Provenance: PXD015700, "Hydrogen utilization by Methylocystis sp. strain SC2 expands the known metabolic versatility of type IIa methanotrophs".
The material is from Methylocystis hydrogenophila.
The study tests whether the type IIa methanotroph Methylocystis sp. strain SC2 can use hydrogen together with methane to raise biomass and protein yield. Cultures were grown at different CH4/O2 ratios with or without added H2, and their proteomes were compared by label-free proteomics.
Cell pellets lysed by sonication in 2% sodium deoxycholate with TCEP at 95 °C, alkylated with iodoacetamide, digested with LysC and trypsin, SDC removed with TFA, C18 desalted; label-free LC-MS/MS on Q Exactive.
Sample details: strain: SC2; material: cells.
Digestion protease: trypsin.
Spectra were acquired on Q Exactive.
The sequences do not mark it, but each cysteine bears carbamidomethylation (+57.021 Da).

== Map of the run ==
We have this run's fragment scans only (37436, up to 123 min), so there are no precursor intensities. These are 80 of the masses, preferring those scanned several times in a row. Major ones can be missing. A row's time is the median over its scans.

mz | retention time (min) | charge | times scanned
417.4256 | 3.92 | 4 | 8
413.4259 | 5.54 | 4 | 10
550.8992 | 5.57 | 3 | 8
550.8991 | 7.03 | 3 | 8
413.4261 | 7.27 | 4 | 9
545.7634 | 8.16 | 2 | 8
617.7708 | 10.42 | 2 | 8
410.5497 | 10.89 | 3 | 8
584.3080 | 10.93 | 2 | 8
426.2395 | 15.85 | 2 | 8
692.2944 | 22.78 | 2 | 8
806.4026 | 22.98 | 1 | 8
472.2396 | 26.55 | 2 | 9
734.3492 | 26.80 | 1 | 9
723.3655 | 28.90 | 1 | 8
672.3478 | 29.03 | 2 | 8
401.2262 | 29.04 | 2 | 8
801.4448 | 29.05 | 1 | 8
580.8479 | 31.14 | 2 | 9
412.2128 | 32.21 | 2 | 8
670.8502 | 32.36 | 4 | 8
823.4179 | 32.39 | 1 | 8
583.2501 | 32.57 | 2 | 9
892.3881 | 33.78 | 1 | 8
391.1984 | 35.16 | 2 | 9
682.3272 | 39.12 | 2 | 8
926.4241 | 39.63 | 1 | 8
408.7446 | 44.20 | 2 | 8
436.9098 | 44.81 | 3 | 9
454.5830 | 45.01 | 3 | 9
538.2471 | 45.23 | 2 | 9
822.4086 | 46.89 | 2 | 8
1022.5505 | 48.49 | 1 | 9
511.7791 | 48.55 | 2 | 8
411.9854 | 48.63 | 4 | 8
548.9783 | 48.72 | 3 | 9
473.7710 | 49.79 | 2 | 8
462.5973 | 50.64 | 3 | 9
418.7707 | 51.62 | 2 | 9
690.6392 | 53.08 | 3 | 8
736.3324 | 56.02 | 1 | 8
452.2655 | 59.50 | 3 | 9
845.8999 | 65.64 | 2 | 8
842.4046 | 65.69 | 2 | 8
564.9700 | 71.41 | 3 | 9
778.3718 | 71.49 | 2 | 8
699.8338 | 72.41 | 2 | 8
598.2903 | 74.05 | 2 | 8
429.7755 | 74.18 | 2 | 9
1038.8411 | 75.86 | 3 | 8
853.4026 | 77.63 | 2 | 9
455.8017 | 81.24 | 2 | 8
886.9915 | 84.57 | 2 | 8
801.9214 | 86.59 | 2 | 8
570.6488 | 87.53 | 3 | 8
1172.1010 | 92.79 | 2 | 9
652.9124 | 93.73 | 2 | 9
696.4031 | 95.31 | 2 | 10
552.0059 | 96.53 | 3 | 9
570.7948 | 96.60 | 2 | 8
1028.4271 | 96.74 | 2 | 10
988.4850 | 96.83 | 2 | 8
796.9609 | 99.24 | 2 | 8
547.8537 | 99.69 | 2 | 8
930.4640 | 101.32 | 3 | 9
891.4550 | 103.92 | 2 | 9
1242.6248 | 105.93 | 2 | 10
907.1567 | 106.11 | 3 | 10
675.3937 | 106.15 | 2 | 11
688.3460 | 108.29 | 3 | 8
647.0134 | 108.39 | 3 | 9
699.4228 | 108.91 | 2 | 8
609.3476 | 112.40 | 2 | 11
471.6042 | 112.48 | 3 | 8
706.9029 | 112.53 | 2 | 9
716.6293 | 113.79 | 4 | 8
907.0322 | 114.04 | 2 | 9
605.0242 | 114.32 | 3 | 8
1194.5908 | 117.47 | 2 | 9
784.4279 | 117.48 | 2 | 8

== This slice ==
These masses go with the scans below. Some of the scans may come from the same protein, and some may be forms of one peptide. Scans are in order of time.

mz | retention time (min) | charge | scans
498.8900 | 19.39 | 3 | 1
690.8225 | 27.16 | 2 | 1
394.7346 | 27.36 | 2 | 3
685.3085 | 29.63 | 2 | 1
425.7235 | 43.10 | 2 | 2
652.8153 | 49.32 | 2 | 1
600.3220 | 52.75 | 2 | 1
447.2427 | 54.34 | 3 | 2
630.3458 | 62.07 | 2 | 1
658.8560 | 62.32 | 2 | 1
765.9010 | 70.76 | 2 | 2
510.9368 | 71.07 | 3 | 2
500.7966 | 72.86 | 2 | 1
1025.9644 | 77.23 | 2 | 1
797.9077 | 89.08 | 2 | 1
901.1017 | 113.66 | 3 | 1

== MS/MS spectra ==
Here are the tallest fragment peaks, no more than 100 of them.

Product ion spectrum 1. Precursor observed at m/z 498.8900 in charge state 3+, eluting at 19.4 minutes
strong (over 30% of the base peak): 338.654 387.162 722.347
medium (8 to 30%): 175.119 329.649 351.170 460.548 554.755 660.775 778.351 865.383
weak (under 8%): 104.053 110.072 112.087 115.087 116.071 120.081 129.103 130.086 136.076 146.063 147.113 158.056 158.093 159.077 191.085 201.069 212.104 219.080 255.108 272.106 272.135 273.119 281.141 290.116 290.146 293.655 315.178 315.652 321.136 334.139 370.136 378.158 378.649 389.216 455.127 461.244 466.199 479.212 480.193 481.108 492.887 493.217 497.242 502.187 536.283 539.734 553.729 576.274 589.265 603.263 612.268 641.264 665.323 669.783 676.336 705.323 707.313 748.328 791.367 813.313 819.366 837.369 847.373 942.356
Proposed peptide: DRDDRDGEFVDR
Certainty: near certain
From: Small ribosomal subunit protein uS5 (rpsE, A0A3G8M7A5, Methylocystis rosea)
Marked peaks:
112.087 → Imm-R-NH3
120.081 → Imm-F
158.093 → y1-NH3
175.119 → y1
255.108 → b2-NH3
272.135 → b2
273.119 → y2-NH3
290.146 → y2
321.136 → b5-NH3(2+)
329.649 → b5(2+)
334.139 → int(GEF)
370.136 → b3-NH3
378.158 → b6-H2O(2+)
378.649 → b6-NH3(2+)
387.162 → b3
389.216 → y3
460.548 → y11(3+)
480.193 → b8(2+)
492.887 → p-H2O(3+)
493.217 → p-NH3(3+)
497.242 → y8(2+)
502.187 → b4
536.283 → y4
553.729 → b9(2+)
554.755 → y9(2+)
603.263 → b10(2+)
612.268 → y10(2+)
641.264 → b5-NH3
660.775 → b11(2+)
665.323 → y5
705.323 → y6-NH3
722.347 → y6
813.313 → b7-NH3
819.366 → y7-H2O
837.369 → y7
942.356 → b8-NH3
Likely also present: MSAMDNATR, charge 2, m/z 498.71; its peaks: b2 219.080, b3 290.116, y4 461.244, y5 576.274, y6 707.313, y7 778.351, y8 865.383

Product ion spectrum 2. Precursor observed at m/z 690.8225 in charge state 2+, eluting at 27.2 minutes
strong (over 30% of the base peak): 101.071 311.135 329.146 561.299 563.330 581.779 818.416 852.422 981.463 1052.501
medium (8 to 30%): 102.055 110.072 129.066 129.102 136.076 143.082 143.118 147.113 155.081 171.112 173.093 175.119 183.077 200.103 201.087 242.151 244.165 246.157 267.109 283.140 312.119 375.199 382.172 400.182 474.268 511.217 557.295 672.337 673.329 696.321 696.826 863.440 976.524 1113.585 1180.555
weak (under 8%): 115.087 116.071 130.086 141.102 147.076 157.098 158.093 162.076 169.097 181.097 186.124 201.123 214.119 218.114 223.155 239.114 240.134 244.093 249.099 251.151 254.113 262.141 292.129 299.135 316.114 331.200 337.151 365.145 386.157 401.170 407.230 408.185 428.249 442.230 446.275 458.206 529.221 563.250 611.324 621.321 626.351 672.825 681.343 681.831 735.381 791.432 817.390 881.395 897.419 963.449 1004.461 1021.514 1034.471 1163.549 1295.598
Proposed peptide: EAQAEYQSVEAR
Certainty: near certain
From: HlyD family efflux transporter periplasmic adaptor subunit (EHO51_13625, A0A3G8M6R4, Methylocystis rosea)
Marked peaks:
101.071 → Imm-Q
102.055 → a1
136.076 → Imm-Y
158.093 → y1-NH3
173.093 → a2
175.119 → y1
183.077 → b2-H2O
200.103 → int(AQ)
201.087 → b2
246.157 → y2
292.129 → int(YQ)
311.135 → b3-H2O
312.119 → b3-NH3
329.146 → b3
375.199 → y3
382.172 → b4-H2O
400.182 → b4
474.268 → y4
511.217 → b5-H2O
529.221 → b5
561.299 → y5
581.779 → y10-H2O(2+)
672.337 → y6-NH3
852.422 → y7
963.449 → y8-H2O
981.463 → y8
1052.501 → y9
1180.555 → y10

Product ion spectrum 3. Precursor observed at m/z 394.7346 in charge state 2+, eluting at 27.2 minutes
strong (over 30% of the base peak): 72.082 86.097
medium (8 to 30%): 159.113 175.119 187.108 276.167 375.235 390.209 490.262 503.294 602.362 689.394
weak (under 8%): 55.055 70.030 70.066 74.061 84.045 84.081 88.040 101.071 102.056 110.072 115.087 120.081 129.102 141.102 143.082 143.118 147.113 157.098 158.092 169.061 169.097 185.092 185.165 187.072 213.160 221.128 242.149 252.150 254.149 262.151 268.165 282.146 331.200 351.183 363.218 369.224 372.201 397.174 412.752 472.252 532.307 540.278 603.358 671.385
Proposed peptide: VSVLQSR
Certainty: near certain
From: Small ribosomal subunit protein uS5 (rpsE, A0A3G8M7A5, Methylocystis rosea)
Marked peaks:
72.082 → Imm-V
84.045 → Imm-Q-NH3
86.097 → Imm-L/I
101.071 → Imm-Q
158.092 → y1-NH3
159.113 → a2
169.097 → b2-H2O
175.119 → y1
185.165 → int(VL-CO)
187.108 → b2
213.160 → int(VL)
242.149 → int(LQ)
252.150 → y4(2+)
262.151 → y2
268.165 → b3-H2O
372.201 → y3-H2O
390.209 → y3
503.294 → y4
602.362 → y5
671.385 → y6-H2O
689.394 → y6

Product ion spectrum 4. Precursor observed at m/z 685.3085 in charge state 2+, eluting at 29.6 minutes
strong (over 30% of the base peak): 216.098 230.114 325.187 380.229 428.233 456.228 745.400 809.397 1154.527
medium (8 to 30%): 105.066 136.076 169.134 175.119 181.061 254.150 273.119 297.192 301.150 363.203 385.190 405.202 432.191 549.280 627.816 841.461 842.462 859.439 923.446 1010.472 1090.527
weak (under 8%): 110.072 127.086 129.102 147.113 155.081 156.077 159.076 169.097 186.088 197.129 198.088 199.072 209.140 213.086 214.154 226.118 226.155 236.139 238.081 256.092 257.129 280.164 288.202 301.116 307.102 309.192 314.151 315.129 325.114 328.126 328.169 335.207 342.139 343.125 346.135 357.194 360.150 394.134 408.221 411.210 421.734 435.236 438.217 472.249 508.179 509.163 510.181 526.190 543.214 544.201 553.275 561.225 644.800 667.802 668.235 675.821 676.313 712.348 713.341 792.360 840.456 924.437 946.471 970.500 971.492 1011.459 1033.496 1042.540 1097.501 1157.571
Proposed peptide: SQGSSNPYNM(+15.99)IR
Certainty: near certain
From: Small ribosomal subunit protein uS5 (rpsE, A0A3G8M7A5, Methylocystis rosea)
Marked peaks:
136.076 → Imm-Y
175.119 → y1
198.088 → b2-H2O
199.072 → b2-NH3
216.098 → b2
256.092 → b3-NH3
273.119 → b3
288.202 → y2
342.139 → b4-H2O
343.125 → b4-NH3
346.135 → int(GSSN)
360.150 → b4
405.202 → y6(2+)
435.236 → y3
543.214 → b6-H2O
544.201 → b6-NH3
549.280 → y4
561.225 → b6
676.313 → p-H2O(2+)
712.348 → y5
745.400 → y6-CH4SO
809.397 → y6
859.439 → y7-CH4SO
923.446 → y7
946.471 → y8-CH4SO
1010.472 → y8
1090.527 → y10-CH4SO
1097.501 → y9
1154.527 → y10

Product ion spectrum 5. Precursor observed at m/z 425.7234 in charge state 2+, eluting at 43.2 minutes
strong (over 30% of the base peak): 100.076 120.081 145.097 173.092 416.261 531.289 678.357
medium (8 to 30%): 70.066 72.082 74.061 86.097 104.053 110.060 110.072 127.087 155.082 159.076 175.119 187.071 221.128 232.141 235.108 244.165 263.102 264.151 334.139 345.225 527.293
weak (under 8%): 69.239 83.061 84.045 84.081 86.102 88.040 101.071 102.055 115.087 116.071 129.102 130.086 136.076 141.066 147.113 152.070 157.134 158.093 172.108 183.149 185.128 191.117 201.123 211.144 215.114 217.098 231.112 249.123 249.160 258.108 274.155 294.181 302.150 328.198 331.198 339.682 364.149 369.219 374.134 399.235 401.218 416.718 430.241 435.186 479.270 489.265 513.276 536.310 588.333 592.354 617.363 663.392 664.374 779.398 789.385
Proposed peptide: ATFDALGR
Certainty: near certain
From: Small ribosomal subunit protein uS5 (rpsE, A0A3G8M7A5, Methylocystis rosea)
Marked peaks:
74.061 → Imm-T
86.097 → Imm-L/I
88.040 → Imm-D
120.081 → Imm-F
145.097 → a2
155.082 → b2-H2O
157.134 → int(AL-CO)
158.093 → y1-NH3
159.076 → int(DA-CO)
173.092 → b2
175.119 → y1
185.128 → int(AL)
187.071 → int(DA)
215.114 → y2-NH3
221.128 → int(TF-CO)
231.112 → int(TF-H2O)
232.141 → y2
235.108 → int(FD-CO)
249.123 → int(TF)
263.102 → int(FD)
302.150 → b3-H2O
328.198 → y3-NH3
334.139 → int(FDA)
339.682 → y6(2+)
345.225 → y3
364.149 → int(TFD)
399.235 → y4-NH3
416.261 → y4
416.718 → p-H2O(2+)
435.186 → b4
513.276 → y5-H2O
531.289 → y5
678.357 → y6
779.398 → y7

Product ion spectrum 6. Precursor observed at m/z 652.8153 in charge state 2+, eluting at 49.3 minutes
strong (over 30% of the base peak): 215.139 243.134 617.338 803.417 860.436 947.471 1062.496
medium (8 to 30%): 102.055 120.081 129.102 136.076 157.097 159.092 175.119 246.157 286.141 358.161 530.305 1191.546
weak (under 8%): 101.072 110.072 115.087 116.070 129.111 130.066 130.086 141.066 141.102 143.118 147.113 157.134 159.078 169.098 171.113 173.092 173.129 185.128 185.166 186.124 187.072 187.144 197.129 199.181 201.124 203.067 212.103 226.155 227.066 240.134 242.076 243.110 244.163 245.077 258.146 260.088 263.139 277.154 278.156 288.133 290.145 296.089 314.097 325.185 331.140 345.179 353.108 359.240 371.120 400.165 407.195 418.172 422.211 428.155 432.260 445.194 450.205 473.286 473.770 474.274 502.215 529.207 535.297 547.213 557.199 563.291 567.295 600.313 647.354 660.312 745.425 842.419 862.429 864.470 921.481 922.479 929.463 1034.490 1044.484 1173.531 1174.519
Proposed peptide: LEDSGWSGNLAR
Certainty: near certain
From: Double-GTPase 2 domain-containing protein (F7D13_06230, A0ABX6EFU6, Methylocystis rosea)
Marked peaks:
102.055 → Imm-E
157.134 → int(LA-CO)
159.092 → Imm-W
175.119 → y1
185.128 → int(LA)
203.067 → int(DS)
215.139 → a2
227.066 → int(ED-H2O)
242.076 → int(DSG-H2O)
243.134 → b2
245.077 → int(ED)
246.157 → y2
260.088 → int(DSG)
331.140 → int(SGW)
358.161 → b3
359.240 → y3
418.172 → int(SGWS)
422.211 → y8-NH3(2+)
445.194 → b4
473.286 → y4
502.215 → b5
530.305 → y5
600.313 → y6-NH3
617.338 → y6
803.417 → y7
860.436 → y8
929.463 → y9-H2O
947.471 → y9
1044.484 → y10-H2O
1062.496 → y10
1173.531 → y11-H2O
1174.519 → y11-NH3
1191.546 → y11

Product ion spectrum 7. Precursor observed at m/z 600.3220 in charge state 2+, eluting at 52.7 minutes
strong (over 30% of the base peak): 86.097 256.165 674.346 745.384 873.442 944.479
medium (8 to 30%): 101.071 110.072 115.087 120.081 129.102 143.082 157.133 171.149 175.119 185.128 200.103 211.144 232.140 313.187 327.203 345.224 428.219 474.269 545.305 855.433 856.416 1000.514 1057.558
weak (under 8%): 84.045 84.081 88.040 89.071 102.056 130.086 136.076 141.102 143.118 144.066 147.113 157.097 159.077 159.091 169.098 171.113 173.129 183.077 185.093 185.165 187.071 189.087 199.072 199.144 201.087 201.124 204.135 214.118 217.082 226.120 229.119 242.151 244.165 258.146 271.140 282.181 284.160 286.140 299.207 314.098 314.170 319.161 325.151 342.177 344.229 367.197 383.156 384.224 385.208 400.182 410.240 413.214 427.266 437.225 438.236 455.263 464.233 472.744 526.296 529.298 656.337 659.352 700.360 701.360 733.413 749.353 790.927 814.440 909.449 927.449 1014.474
Proposed peptide: AALAQAEAELGR
Certainty: near certain
From: HlyD family efflux transporter periplasmic adaptor subunit (EHO51_13625, A0A3G8M6R4, Methylocystis rosea)
Marked peaks:
84.045 → Imm-E-H2O
86.097 → Imm-L/I
101.071 → Imm-Q
102.056 → Imm-E
115.087 → a2
143.082 → b2
143.118 → int(LG-CO)
157.133 → int(AL-CO)
171.113 → int(LG)
175.119 → y1
183.077 → int(AE-H2O)
185.128 → int(AL)
200.103 → int(AQ)
201.087 → int(AE)
232.140 → y2
256.165 → b3
271.140 → int(AQA)
299.207 → a4
313.187 → int(LAQ)
314.170 → int(AEL)
327.203 → b4
345.224 → y3
384.224 → int(ALAQ)
400.182 → int(AQAE)
427.266 → a5
428.219 → y8-H2O(2+)
437.225 → y8(2+)
438.236 → b5-NH3
455.263 → b5
464.233 → y9-NH3(2+)
472.744 → y9(2+)
474.269 → y4
526.296 → b6
545.305 → y5
656.337 → y6-H2O
674.346 → y6
745.384 → y7
856.416 → y8-NH3
873.442 → y8
927.449 → y9-NH3
944.479 → y9
1057.558 → y10

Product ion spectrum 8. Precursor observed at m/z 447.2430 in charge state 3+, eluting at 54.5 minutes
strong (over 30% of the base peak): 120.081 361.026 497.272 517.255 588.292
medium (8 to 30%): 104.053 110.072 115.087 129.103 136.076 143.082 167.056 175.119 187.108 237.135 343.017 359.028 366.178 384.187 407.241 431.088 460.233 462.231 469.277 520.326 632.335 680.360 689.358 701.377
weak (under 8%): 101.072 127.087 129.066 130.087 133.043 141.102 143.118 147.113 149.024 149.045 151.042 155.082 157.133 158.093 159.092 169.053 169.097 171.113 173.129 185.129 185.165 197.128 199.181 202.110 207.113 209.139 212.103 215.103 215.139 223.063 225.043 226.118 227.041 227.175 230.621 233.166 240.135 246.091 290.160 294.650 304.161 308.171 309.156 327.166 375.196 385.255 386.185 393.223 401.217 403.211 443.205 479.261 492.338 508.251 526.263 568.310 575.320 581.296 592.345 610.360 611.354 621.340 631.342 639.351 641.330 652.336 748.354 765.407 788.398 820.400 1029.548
Proposed peptide: AAPAGTGIIAGGPMR
Certainty: near certain
From: Small ribosomal subunit protein uS5 (rpsE, A0A3G8M7A5, Methylocystis rosea)
Marked peaks:
104.053 → Imm-M
115.087 → a2
143.082 → b2
158.093 → y1-NH3
175.119 → y1
202.110 → y3(2+)
212.103 → int(GGP)
226.118 → int(PAG)
230.621 → y4(2+)
240.135 → b3
294.650 → y6(2+)
327.166 → int(PAGT)
384.187 → int(PAGTG)
386.185 → y3-NH3
403.211 → y3
443.205 → y4-NH3
460.233 → y4
497.272 → int(PAGTGI)
508.251 → b7-H2O
517.255 → y5
526.263 → b7
588.292 → y6
611.354 → a8
621.340 → b8-H2O
639.351 → b8
701.377 → y7
1029.548 → y11
Likely also present: HVAVLMGGLSAER, charge 3, m/z 447.24; its peaks: b2 237.135, y2 304.161, b3 308.171, y3 375.196, b4 407.241, y4 462.231, b5 520.326, y6 632.335, y7 689.358, b8 765.407, y8 820.400

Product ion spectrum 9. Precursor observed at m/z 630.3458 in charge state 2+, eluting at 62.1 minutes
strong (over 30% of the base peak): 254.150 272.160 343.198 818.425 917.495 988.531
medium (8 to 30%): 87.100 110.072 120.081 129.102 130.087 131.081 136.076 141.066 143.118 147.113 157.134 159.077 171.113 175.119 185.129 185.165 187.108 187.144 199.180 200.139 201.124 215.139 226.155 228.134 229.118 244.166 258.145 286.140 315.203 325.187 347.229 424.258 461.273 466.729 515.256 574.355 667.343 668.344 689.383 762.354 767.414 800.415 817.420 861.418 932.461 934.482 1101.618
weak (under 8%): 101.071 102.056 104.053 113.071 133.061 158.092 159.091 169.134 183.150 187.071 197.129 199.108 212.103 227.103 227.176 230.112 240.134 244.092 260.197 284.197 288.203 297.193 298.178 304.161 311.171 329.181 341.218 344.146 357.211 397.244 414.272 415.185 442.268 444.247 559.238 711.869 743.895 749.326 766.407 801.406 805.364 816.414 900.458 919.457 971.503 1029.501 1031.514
Proposed peptide: GTIAVEDINSLK
Certainty: near certain
From: NADH-quinone oxidoreductase subunit K (nuoK, A0A9W6GTA4, Methylocystis echinoides)
Marked peaks:
102.056 → Imm-E
129.102 → y1-H2O
130.087 → y1-NH3
131.081 → a2
141.066 → b2-H2O
143.118 → int(AV-CO)
147.113 → y1
157.134 → int(IA-CO)
159.077 → b2
171.113 → int(AV)
185.129 → int(IA)
187.144 → int(TI-CO)
197.129 → int(TI-H2O)
200.139 → int(IN-CO)
201.124 → int(SL)
215.139 → int(TI)
228.134 → int(IN)
229.118 → int(VE)
244.166 → a3
254.150 → b3-H2O
260.197 → y2
272.160 → b3
284.197 → int(IAV)
315.203 → a4
325.187 → b4-H2O
343.198 → b4
344.146 → int(VED)
347.229 → y3
414.272 → a5
415.185 → int(AVED)
424.258 → b5-H2O
442.268 → b5
444.247 → y4-NH3
461.273 → y4
574.355 → y5
689.383 → y6
800.415 → y7-H2O
801.406 → y7-NH3
818.425 → y7
917.495 → y8
971.503 → y9-NH3
988.531 → y9
1101.618 → y10
Likely also present: EGGHPNAVVPPELEASMR, charge 3, m/z 630.64; its peaks: y1 175.119, b2 187.071, b3 244.092, b8 762.354, b9 861.418, y9 1029.501

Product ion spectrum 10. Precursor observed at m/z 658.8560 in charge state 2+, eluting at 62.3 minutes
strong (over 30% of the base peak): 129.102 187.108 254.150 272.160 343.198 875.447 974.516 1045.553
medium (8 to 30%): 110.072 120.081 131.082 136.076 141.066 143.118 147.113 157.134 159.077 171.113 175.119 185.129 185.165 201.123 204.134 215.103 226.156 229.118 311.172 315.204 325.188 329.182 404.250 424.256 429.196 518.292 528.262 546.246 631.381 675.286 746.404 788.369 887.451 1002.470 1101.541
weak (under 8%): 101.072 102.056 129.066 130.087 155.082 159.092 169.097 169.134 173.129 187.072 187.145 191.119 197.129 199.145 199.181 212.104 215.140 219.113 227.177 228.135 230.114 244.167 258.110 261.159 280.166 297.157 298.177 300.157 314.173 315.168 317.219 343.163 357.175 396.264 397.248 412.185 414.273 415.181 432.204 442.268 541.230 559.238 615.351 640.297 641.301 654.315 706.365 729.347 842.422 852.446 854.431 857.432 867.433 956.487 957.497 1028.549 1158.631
Against scan 9, the neutral mass is about 57.02 Da heavier. The peaks in common include that scan's b2, b3, b4 and b5. Moved by the same mass: scan 9's y1 to 204.134 (y2 here), y2 to 317.219 (y3 here), y3 to 404.250 (y4 here), y4 to 518.292 (y5 here), y5 to 631.381 (y6 here).
Proposed peptide: GTIAVEDINSLKG
Certainty: near certain
From: NADH-quinone oxidoreductase subunit K (nuoK, A0A9W6GTA4, Methylocystis echinoides)
Marked peaks:
102.056 → Imm-E
131.082 → a2
141.066 → b2-H2O
143.118 → int(AV-CO)
157.134 → int(IA-CO)
159.077 → b2
171.113 → int(AV)
173.129 → int(SL-CO)
185.129 → int(IA)
187.108 → y2-NH3
187.145 → int(TI-CO)
197.129 → int(TI-H2O)
201.123 → int(SL)
204.134 → y2
215.140 → int(TI)
228.135 → int(IN)
229.118 → int(VE)
244.167 → a3
254.150 → b3-H2O
272.160 → b3
297.157 → int(INS-H2O)
300.157 → int(AVE)
315.168 → int(INS)
315.204 → a4
317.219 → y3
325.188 → b4-H2O
343.163 → int(DIN)
343.198 → b4
404.250 → y4
414.273 → a5
415.181 → int(AVED)
424.256 → b5-H2O
442.268 → b5
518.292 → y5
631.381 → y6
746.404 → y7
857.432 → y8-H2O
875.447 → y8
957.497 → y9-NH3
974.516 → y9
1045.553 → y10
1158.631 → y11

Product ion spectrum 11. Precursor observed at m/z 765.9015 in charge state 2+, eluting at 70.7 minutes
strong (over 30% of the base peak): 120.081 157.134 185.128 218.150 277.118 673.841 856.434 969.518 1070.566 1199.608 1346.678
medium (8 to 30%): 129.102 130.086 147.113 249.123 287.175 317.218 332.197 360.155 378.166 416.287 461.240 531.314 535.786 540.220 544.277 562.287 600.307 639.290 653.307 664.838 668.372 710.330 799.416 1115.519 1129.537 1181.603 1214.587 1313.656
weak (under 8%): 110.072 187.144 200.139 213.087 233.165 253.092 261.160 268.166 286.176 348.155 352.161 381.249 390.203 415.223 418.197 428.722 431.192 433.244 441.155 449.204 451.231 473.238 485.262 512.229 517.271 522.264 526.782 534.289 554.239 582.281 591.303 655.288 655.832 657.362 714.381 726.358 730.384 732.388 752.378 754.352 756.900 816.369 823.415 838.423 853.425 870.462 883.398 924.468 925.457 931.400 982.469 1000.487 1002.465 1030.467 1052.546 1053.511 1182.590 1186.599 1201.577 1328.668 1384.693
Proposed peptide: AIFETLGMHDVVAK
Certainty: near certain
From: Small ribosomal subunit protein uS5 (rpsE, A0A3G8M7A5, Methylocystis rosea)
Marked peaks:
110.072 → Imm-H
120.081 → Imm-F
129.102 → y1-H2O
130.086 → y1-NH3
147.113 → y1
157.134 → a2
185.128 → b2
200.139 → y2-H2O
218.150 → y2
233.165 → int(IF-CO)
249.123 → int(FE-CO)
253.092 → int(HD)
261.160 → int(IF)
277.118 → int(FE)
317.218 → y3
332.197 → b3
352.161 → int(HDV)
360.155 → int(FET-H2O)
378.166 → int(FET)
390.203 → int(IFE)
416.287 → y4
428.722 → y8(2+)
433.244 → a4
441.155 → int(GMHD)
451.231 → int(HDVV)
461.240 → b4
485.262 → y9(2+)
526.782 → y10-H2O(2+)
531.314 → y5
534.289 → a5
535.786 → y10(2+)
544.277 → b5-H2O
562.287 → b5
591.303 → y11-H2O(2+)
600.307 → y11(2+)
657.362 → b6-H2O
664.838 → y12-H2O(2+)
668.372 → y6
673.841 → y12(2+)
714.381 → b7-H2O
730.384 → y13(2+)
732.388 → b7
756.900 → p-H2O(2+)
799.416 → y7
838.423 → y8-H2O
856.434 → y8
969.518 → y9
1000.487 → b9
1052.546 → y10-H2O
1070.566 → y10
1115.519 → b10
1181.603 → y11-H2O
1182.590 → y11-NH3
1186.599 → a11
1199.608 → y11
1214.587 → b11
1313.656 → b12
1328.668 → y12-H2O
1346.678 → y12
1384.693 → b13

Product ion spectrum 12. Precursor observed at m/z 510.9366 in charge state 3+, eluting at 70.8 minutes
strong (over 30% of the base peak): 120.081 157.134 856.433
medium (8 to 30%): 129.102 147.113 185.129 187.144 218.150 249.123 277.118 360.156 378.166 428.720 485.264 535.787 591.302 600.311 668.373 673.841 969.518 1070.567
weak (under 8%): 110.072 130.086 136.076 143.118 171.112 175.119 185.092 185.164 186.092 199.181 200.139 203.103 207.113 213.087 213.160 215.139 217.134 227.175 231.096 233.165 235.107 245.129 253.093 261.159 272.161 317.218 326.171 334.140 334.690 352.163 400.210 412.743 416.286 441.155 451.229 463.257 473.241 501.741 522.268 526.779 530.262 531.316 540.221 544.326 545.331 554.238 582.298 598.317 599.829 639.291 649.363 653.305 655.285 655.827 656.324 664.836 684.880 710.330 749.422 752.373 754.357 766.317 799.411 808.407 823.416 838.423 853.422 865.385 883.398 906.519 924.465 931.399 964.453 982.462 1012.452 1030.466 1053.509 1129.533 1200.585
The same neutral mass as scan 11, at another charge and at about the same time. Recurring here: scan 11's y8, y8(2+), y9, y9(2+), y10, y10(2+), y11(2+) and y12(2+).
Proposed peptide: AIFETLGMHDVVAK
Certainty: near certain
From: Small ribosomal subunit protein uS5 (rpsE, A0A3G8M7A5, Methylocystis rosea)
Marked peaks:
110.072 → Imm-H
120.081 → Imm-F
129.102 → y1-H2O
130.086 → y1-NH3
143.118 → int(LG-CO)
147.113 → y1
157.134 → a2
171.112 → int(LG)
185.129 → b2
187.144 → int(TL-CO)
200.139 → y2-H2O
203.103 → int(ET-CO)
213.087 → int(ET-H2O)
215.139 → int(TL)
218.150 → y2
231.096 → int(ET)
233.165 → int(IF-CO)
249.123 → int(FE-CO)
253.093 → int(HD)
261.159 → int(IF)
272.161 → int(TLG)
277.118 → int(FE)
317.218 → y3
334.690 → y6(2+)
352.163 → int(HDV)
360.156 → int(FET-H2O)
378.166 → int(FET)
400.210 → y7(2+)
416.286 → y4
428.720 → y8(2+)
441.155 → int(GMHD)
451.229 → int(HDVV)
485.264 → y9(2+)
526.779 → y10-H2O(2+)
531.316 → y5
535.787 → y10(2+)
591.302 → y11-H2O(2+)
600.311 → y11(2+)
664.836 → y12-H2O(2+)
668.373 → y6
673.841 → y12(2+)
799.411 → y7
838.423 → y8-H2O
856.433 → y8
969.518 → y9
1070.567 → y10

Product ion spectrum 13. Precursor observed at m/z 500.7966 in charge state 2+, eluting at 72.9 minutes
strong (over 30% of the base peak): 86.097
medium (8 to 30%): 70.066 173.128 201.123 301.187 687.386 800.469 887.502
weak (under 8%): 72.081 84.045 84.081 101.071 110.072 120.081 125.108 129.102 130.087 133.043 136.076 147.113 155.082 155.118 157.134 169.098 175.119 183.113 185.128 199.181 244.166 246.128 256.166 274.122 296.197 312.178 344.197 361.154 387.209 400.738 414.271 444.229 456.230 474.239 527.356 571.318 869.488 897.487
Proposed peptide: LSICLIGPK
Certainty: near certain
From: Double-GTPase 2 domain-containing protein (F7D13_06230, A0ABX6EFU6, Methylocystis rosea)
Marked peaks:
70.066 → Imm-P
84.081 → Imm-K-NH3
86.097 → Imm-L/I
129.102 → y1-H2O
130.087 → y1-NH3
133.043 → Imm-C(cam)
147.113 → y1
155.082 → int(GP)
173.128 → a2
183.113 → b2-H2O
201.123 → b2
244.166 → y2
246.128 → int(IC-CO)
274.122 → int(IC)
296.197 → b3-H2O
301.187 → y3
344.197 → y6(2+)
361.154 → int(SIC)
387.209 → int(ICL)
400.738 → y7(2+)
414.271 → y4
444.229 → int(CLIG)
456.230 → b4-H2O
474.239 → b4
527.356 → y5
687.386 → y6
800.469 → y7
869.488 → y8-H2O
887.502 → y8

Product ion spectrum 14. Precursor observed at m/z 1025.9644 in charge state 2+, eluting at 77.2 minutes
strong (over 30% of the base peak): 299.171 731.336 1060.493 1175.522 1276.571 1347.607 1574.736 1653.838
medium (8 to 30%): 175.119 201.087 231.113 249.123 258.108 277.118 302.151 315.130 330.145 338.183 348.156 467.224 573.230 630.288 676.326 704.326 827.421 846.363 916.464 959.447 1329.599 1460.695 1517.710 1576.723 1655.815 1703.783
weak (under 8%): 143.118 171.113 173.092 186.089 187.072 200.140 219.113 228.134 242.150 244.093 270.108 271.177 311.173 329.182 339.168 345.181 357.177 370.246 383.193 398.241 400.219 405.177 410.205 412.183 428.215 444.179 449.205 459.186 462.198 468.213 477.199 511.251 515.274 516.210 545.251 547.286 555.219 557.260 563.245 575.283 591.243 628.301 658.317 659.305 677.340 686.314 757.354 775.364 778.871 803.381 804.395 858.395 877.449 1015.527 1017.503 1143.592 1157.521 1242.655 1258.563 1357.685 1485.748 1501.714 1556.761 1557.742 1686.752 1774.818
Proposed peptide: EFAEGGLATDTLDTYEYR
Certainty: near certain
From: Double-GTPase 2 domain-containing protein (F7D13_06230, A0ABX6EFU6, Methylocystis rosea)
Marked peaks:
143.118 → int(GL-CO)
171.113 → int(GL)
173.092 → int(AT)
175.119 → y1
187.072 → int(EG)
201.087 → int(AE)
219.113 → int(FA)
228.134 → int(GGL)
242.150 → int(GLA)
244.093 → int(EGG)
249.123 → a2
258.108 → int(AEG)
277.118 → b2
299.171 → int(GGLA)
315.130 → int(AEGG)
330.145 → b3-H2O
338.183 → y2
348.156 → b3
357.177 → int(EGGL)
405.177 → int(FAEG)
449.205 → a4
459.186 → b4-H2O
467.224 → y3
477.199 → b4
516.210 → b5-H2O
563.245 → a6
573.230 → b6-H2O
591.243 → b6
630.288 → y4
676.326 → a7
686.314 → b7-H2O
704.326 → b7
731.336 → y5
757.354 → b8-H2O
775.364 → b8
778.871 → y14-H2O(2+)
846.363 → y6
858.395 → b9-H2O
959.447 → y7
1060.493 → y8
1157.521 → y9-H2O
1175.522 → y9
1258.563 → y10-H2O
1276.571 → y10
1329.599 → y11-H2O
1347.607 → y11
1460.695 → y12
1517.710 → y13
1574.736 → y14
1686.752 → y15-NH3
1703.783 → y15
1774.818 → y16

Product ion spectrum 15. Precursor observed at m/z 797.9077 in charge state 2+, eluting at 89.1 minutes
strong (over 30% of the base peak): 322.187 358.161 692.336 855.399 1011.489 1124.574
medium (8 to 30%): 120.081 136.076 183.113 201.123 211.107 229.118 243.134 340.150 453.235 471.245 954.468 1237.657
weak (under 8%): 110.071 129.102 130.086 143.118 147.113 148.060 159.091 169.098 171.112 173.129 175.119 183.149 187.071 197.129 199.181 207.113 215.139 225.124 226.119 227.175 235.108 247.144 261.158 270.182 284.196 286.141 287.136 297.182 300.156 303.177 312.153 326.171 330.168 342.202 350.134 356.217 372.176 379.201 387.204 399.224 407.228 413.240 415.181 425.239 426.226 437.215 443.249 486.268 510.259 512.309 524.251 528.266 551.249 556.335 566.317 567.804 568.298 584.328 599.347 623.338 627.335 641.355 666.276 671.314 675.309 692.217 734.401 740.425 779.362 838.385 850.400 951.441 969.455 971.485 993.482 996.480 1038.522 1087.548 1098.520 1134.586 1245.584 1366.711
Proposed peptide: EVEILGVYPASDFR
Certainty: near certain
From: prephenate dehydratase (F7D13_03570, A0ABX6EFA1, Methylocystis rosea)
Marked peaks:
120.081 → Imm-F
136.076 → Imm-Y
143.118 → int(LG-CO)
169.098 → int(PA)
171.112 → int(LG)
175.119 → y1
199.181 → int(IL-CO)
201.123 → a2
211.107 → b2-H2O
215.139 → int(EI-CO)
225.124 → int(EI-H2O)
227.175 → int(IL)
229.118 → b2
243.134 → int(EI)
270.182 → int(LGV)
284.196 → int(ILG)
322.187 → y2
330.168 → a3
340.150 → b3-H2O
342.202 → int(VEI)
356.217 → int(EIL)
358.161 → b3
413.240 → int(EILG)
437.215 → y3
443.249 → a4
453.235 → b4-H2O
471.245 → b4
524.251 → y4
556.335 → a5
566.317 → b5-H2O
584.328 → b5
623.338 → b6-H2O
641.355 → b6
675.309 → y6-NH3
692.336 → y6
740.425 → b7
855.399 → y7
954.468 → y8
993.482 → y9-H2O
1011.489 → y9
1124.574 → y10
1237.657 → y11
1366.711 → y12
Likely also present: YADFFTAIDGDTMK, charge 2, m/z 797.86; its peaks: y1 147.113, b2 235.108, b3 350.134, y3 379.201, y5 551.249, y6 666.276, y7 779.362, y8 850.400, y9 951.441, y10 1098.520, y11 1245.584

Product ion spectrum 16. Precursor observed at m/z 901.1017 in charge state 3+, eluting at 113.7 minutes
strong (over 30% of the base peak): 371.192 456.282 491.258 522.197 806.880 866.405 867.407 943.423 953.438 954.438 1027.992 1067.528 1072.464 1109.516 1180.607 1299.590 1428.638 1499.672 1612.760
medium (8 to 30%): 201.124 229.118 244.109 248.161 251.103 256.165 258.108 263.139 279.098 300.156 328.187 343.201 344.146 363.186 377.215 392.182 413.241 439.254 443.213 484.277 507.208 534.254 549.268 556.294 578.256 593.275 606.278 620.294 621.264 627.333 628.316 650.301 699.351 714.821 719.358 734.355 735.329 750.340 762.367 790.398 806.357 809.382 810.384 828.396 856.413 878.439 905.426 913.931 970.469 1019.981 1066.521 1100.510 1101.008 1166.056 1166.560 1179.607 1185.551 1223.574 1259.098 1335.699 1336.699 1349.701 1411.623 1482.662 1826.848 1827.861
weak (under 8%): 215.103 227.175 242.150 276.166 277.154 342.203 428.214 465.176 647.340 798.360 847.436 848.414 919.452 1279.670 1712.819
Proposed peptide: LAADIYDLDVLAENIEDEAHNTTR
Certainty: near certain
From: prephenate dehydratase (F7D13_03570, A0ABX6EFA1, Methylocystis rosea)
Marked peaks:
201.124 → int(DI-CO)
215.103 → int(DV)
229.118 → int(DI)
251.103 → int(YD-CO)
256.165 → b3
258.108 → int(AAD)
276.166 → y2
277.154 → int(IY)
279.098 → int(YD)
300.156 → int(ADI)
328.187 → int(LDV)
344.146 → int(DLD)
371.192 → b4
377.215 → y3
392.182 → int(DIY)
413.241 → int(VLAE)
428.214 → int(LAEN)
443.213 → int(DLDV)
456.282 → a5
484.277 → b5
491.258 → y4
507.208 → int(DIYD)
593.275 → y10(2+)
628.316 → y5
647.340 → b6
650.301 → y11(2+)
699.351 → y6
714.821 → y12(2+)
750.340 → y13(2+)
762.367 → b7
798.360 → y14-NH3(2+)
806.880 → y14(2+)
810.384 → y7-H2O
828.396 → y7
856.413 → y15(2+)
913.931 → y16(2+)
943.423 → y8
970.469 → y17(2+)
1027.992 → y18(2+)
1072.464 → y9
1100.510 → y19-H2O(2+)
1101.008 → y19-NH3(2+)
1109.516 → y19(2+)
1166.056 → y20(2+)
1166.560 → y20(2+) isotope
1185.551 → y10
1223.574 → y21(2+)
1259.098 → y22(2+)
1299.590 → y11
1428.638 → y12
1499.672 → y13
1612.760 → y14
1826.848 → y16
1827.861 → y16 isotope

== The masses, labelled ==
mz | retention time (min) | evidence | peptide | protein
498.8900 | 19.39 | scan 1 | DRDDRDGEFVDR | rpsE
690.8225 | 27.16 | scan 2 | EAQAEYQSVEAR | HlyD family efflux transporter periplasmic adaptor subunit (A0A3G8M6R4)
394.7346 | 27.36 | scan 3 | VSVLQSR | rpsE
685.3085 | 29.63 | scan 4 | SQGSSNPYNM(+15.99)IR | rpsE
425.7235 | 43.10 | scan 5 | ATFDALGR | rpsE
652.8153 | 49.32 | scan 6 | LEDSGWSGNLAR | Double-GTPase 2 domain-containing protein (A0ABX6EFU6)
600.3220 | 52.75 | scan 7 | AALAQAEAELGR | HlyD family efflux transporter periplasmic adaptor subunit (A0A3G8M6R4)
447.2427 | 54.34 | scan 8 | AAPAGTGIIAGGPMR | rpsE
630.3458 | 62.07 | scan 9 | GTIAVEDINSLK | nuoK
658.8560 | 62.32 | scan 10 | GTIAVEDINSLKG | nuoK
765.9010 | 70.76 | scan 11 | AIFETLGMHDVVAK | rpsE
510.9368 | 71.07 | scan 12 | AIFETLGMHDVVAK | rpsE
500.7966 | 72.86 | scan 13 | LSICLIGPK | Double-GTPase 2 domain-containing protein (A0ABX6EFU6)
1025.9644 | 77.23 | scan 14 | EFAEGGLATDTLDTYEYR | Double-GTPase 2 domain-containing protein (A0ABX6EFU6)
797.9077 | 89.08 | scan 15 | EVEILGVYPASDFR | prephenate dehydratase (A0ABX6EFA1)
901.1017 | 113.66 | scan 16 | LAADIYDLDVLAENIEDEAHNTTR | prephenate dehydratase (A0ABX6EFA1)

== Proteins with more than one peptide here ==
- Scans 1, 3, 4, 5, 8, 11 and 12: 6 peptides of Small ribosomal subunit protein uS5 (rpsE, A0A3G8M7A5, Methylocystis rosea). These scans cover residues 14-25, 110-158 and 173-179 of its 190 residues.
- Scans 2 and 7: 2 peptides of HlyD family efflux transporter periplasmic adaptor subunit (EHO51_13625, A0A3G8M6R4, Methylocystis rosea). These scans cover residues 91-102 and 168-179 of its 396 residues.
- Scans 6, 13 and 14: 3 peptides of Double-GTPase 2 domain-containing protein (F7D13_06230, A0ABX6EFU6, Methylocystis rosea). These scans cover residues 5-13, 77-94 and 162-173 of its 325 residues.
- Scans 9 and 10: 2 peptides of NADH-quinone oxidoreductase subunit K (nuoK, A0A9W6GTA4, Methylocystis echinoides). These scans cover residues 91-103 of its 103 residues.
- Scans 15 and 16: 2 peptides of prephenate dehydratase (F7D13_03570, A0ABX6EFA1, Methylocystis rosea). These scans cover residues 150-173 and 263-276 of its 287 residues.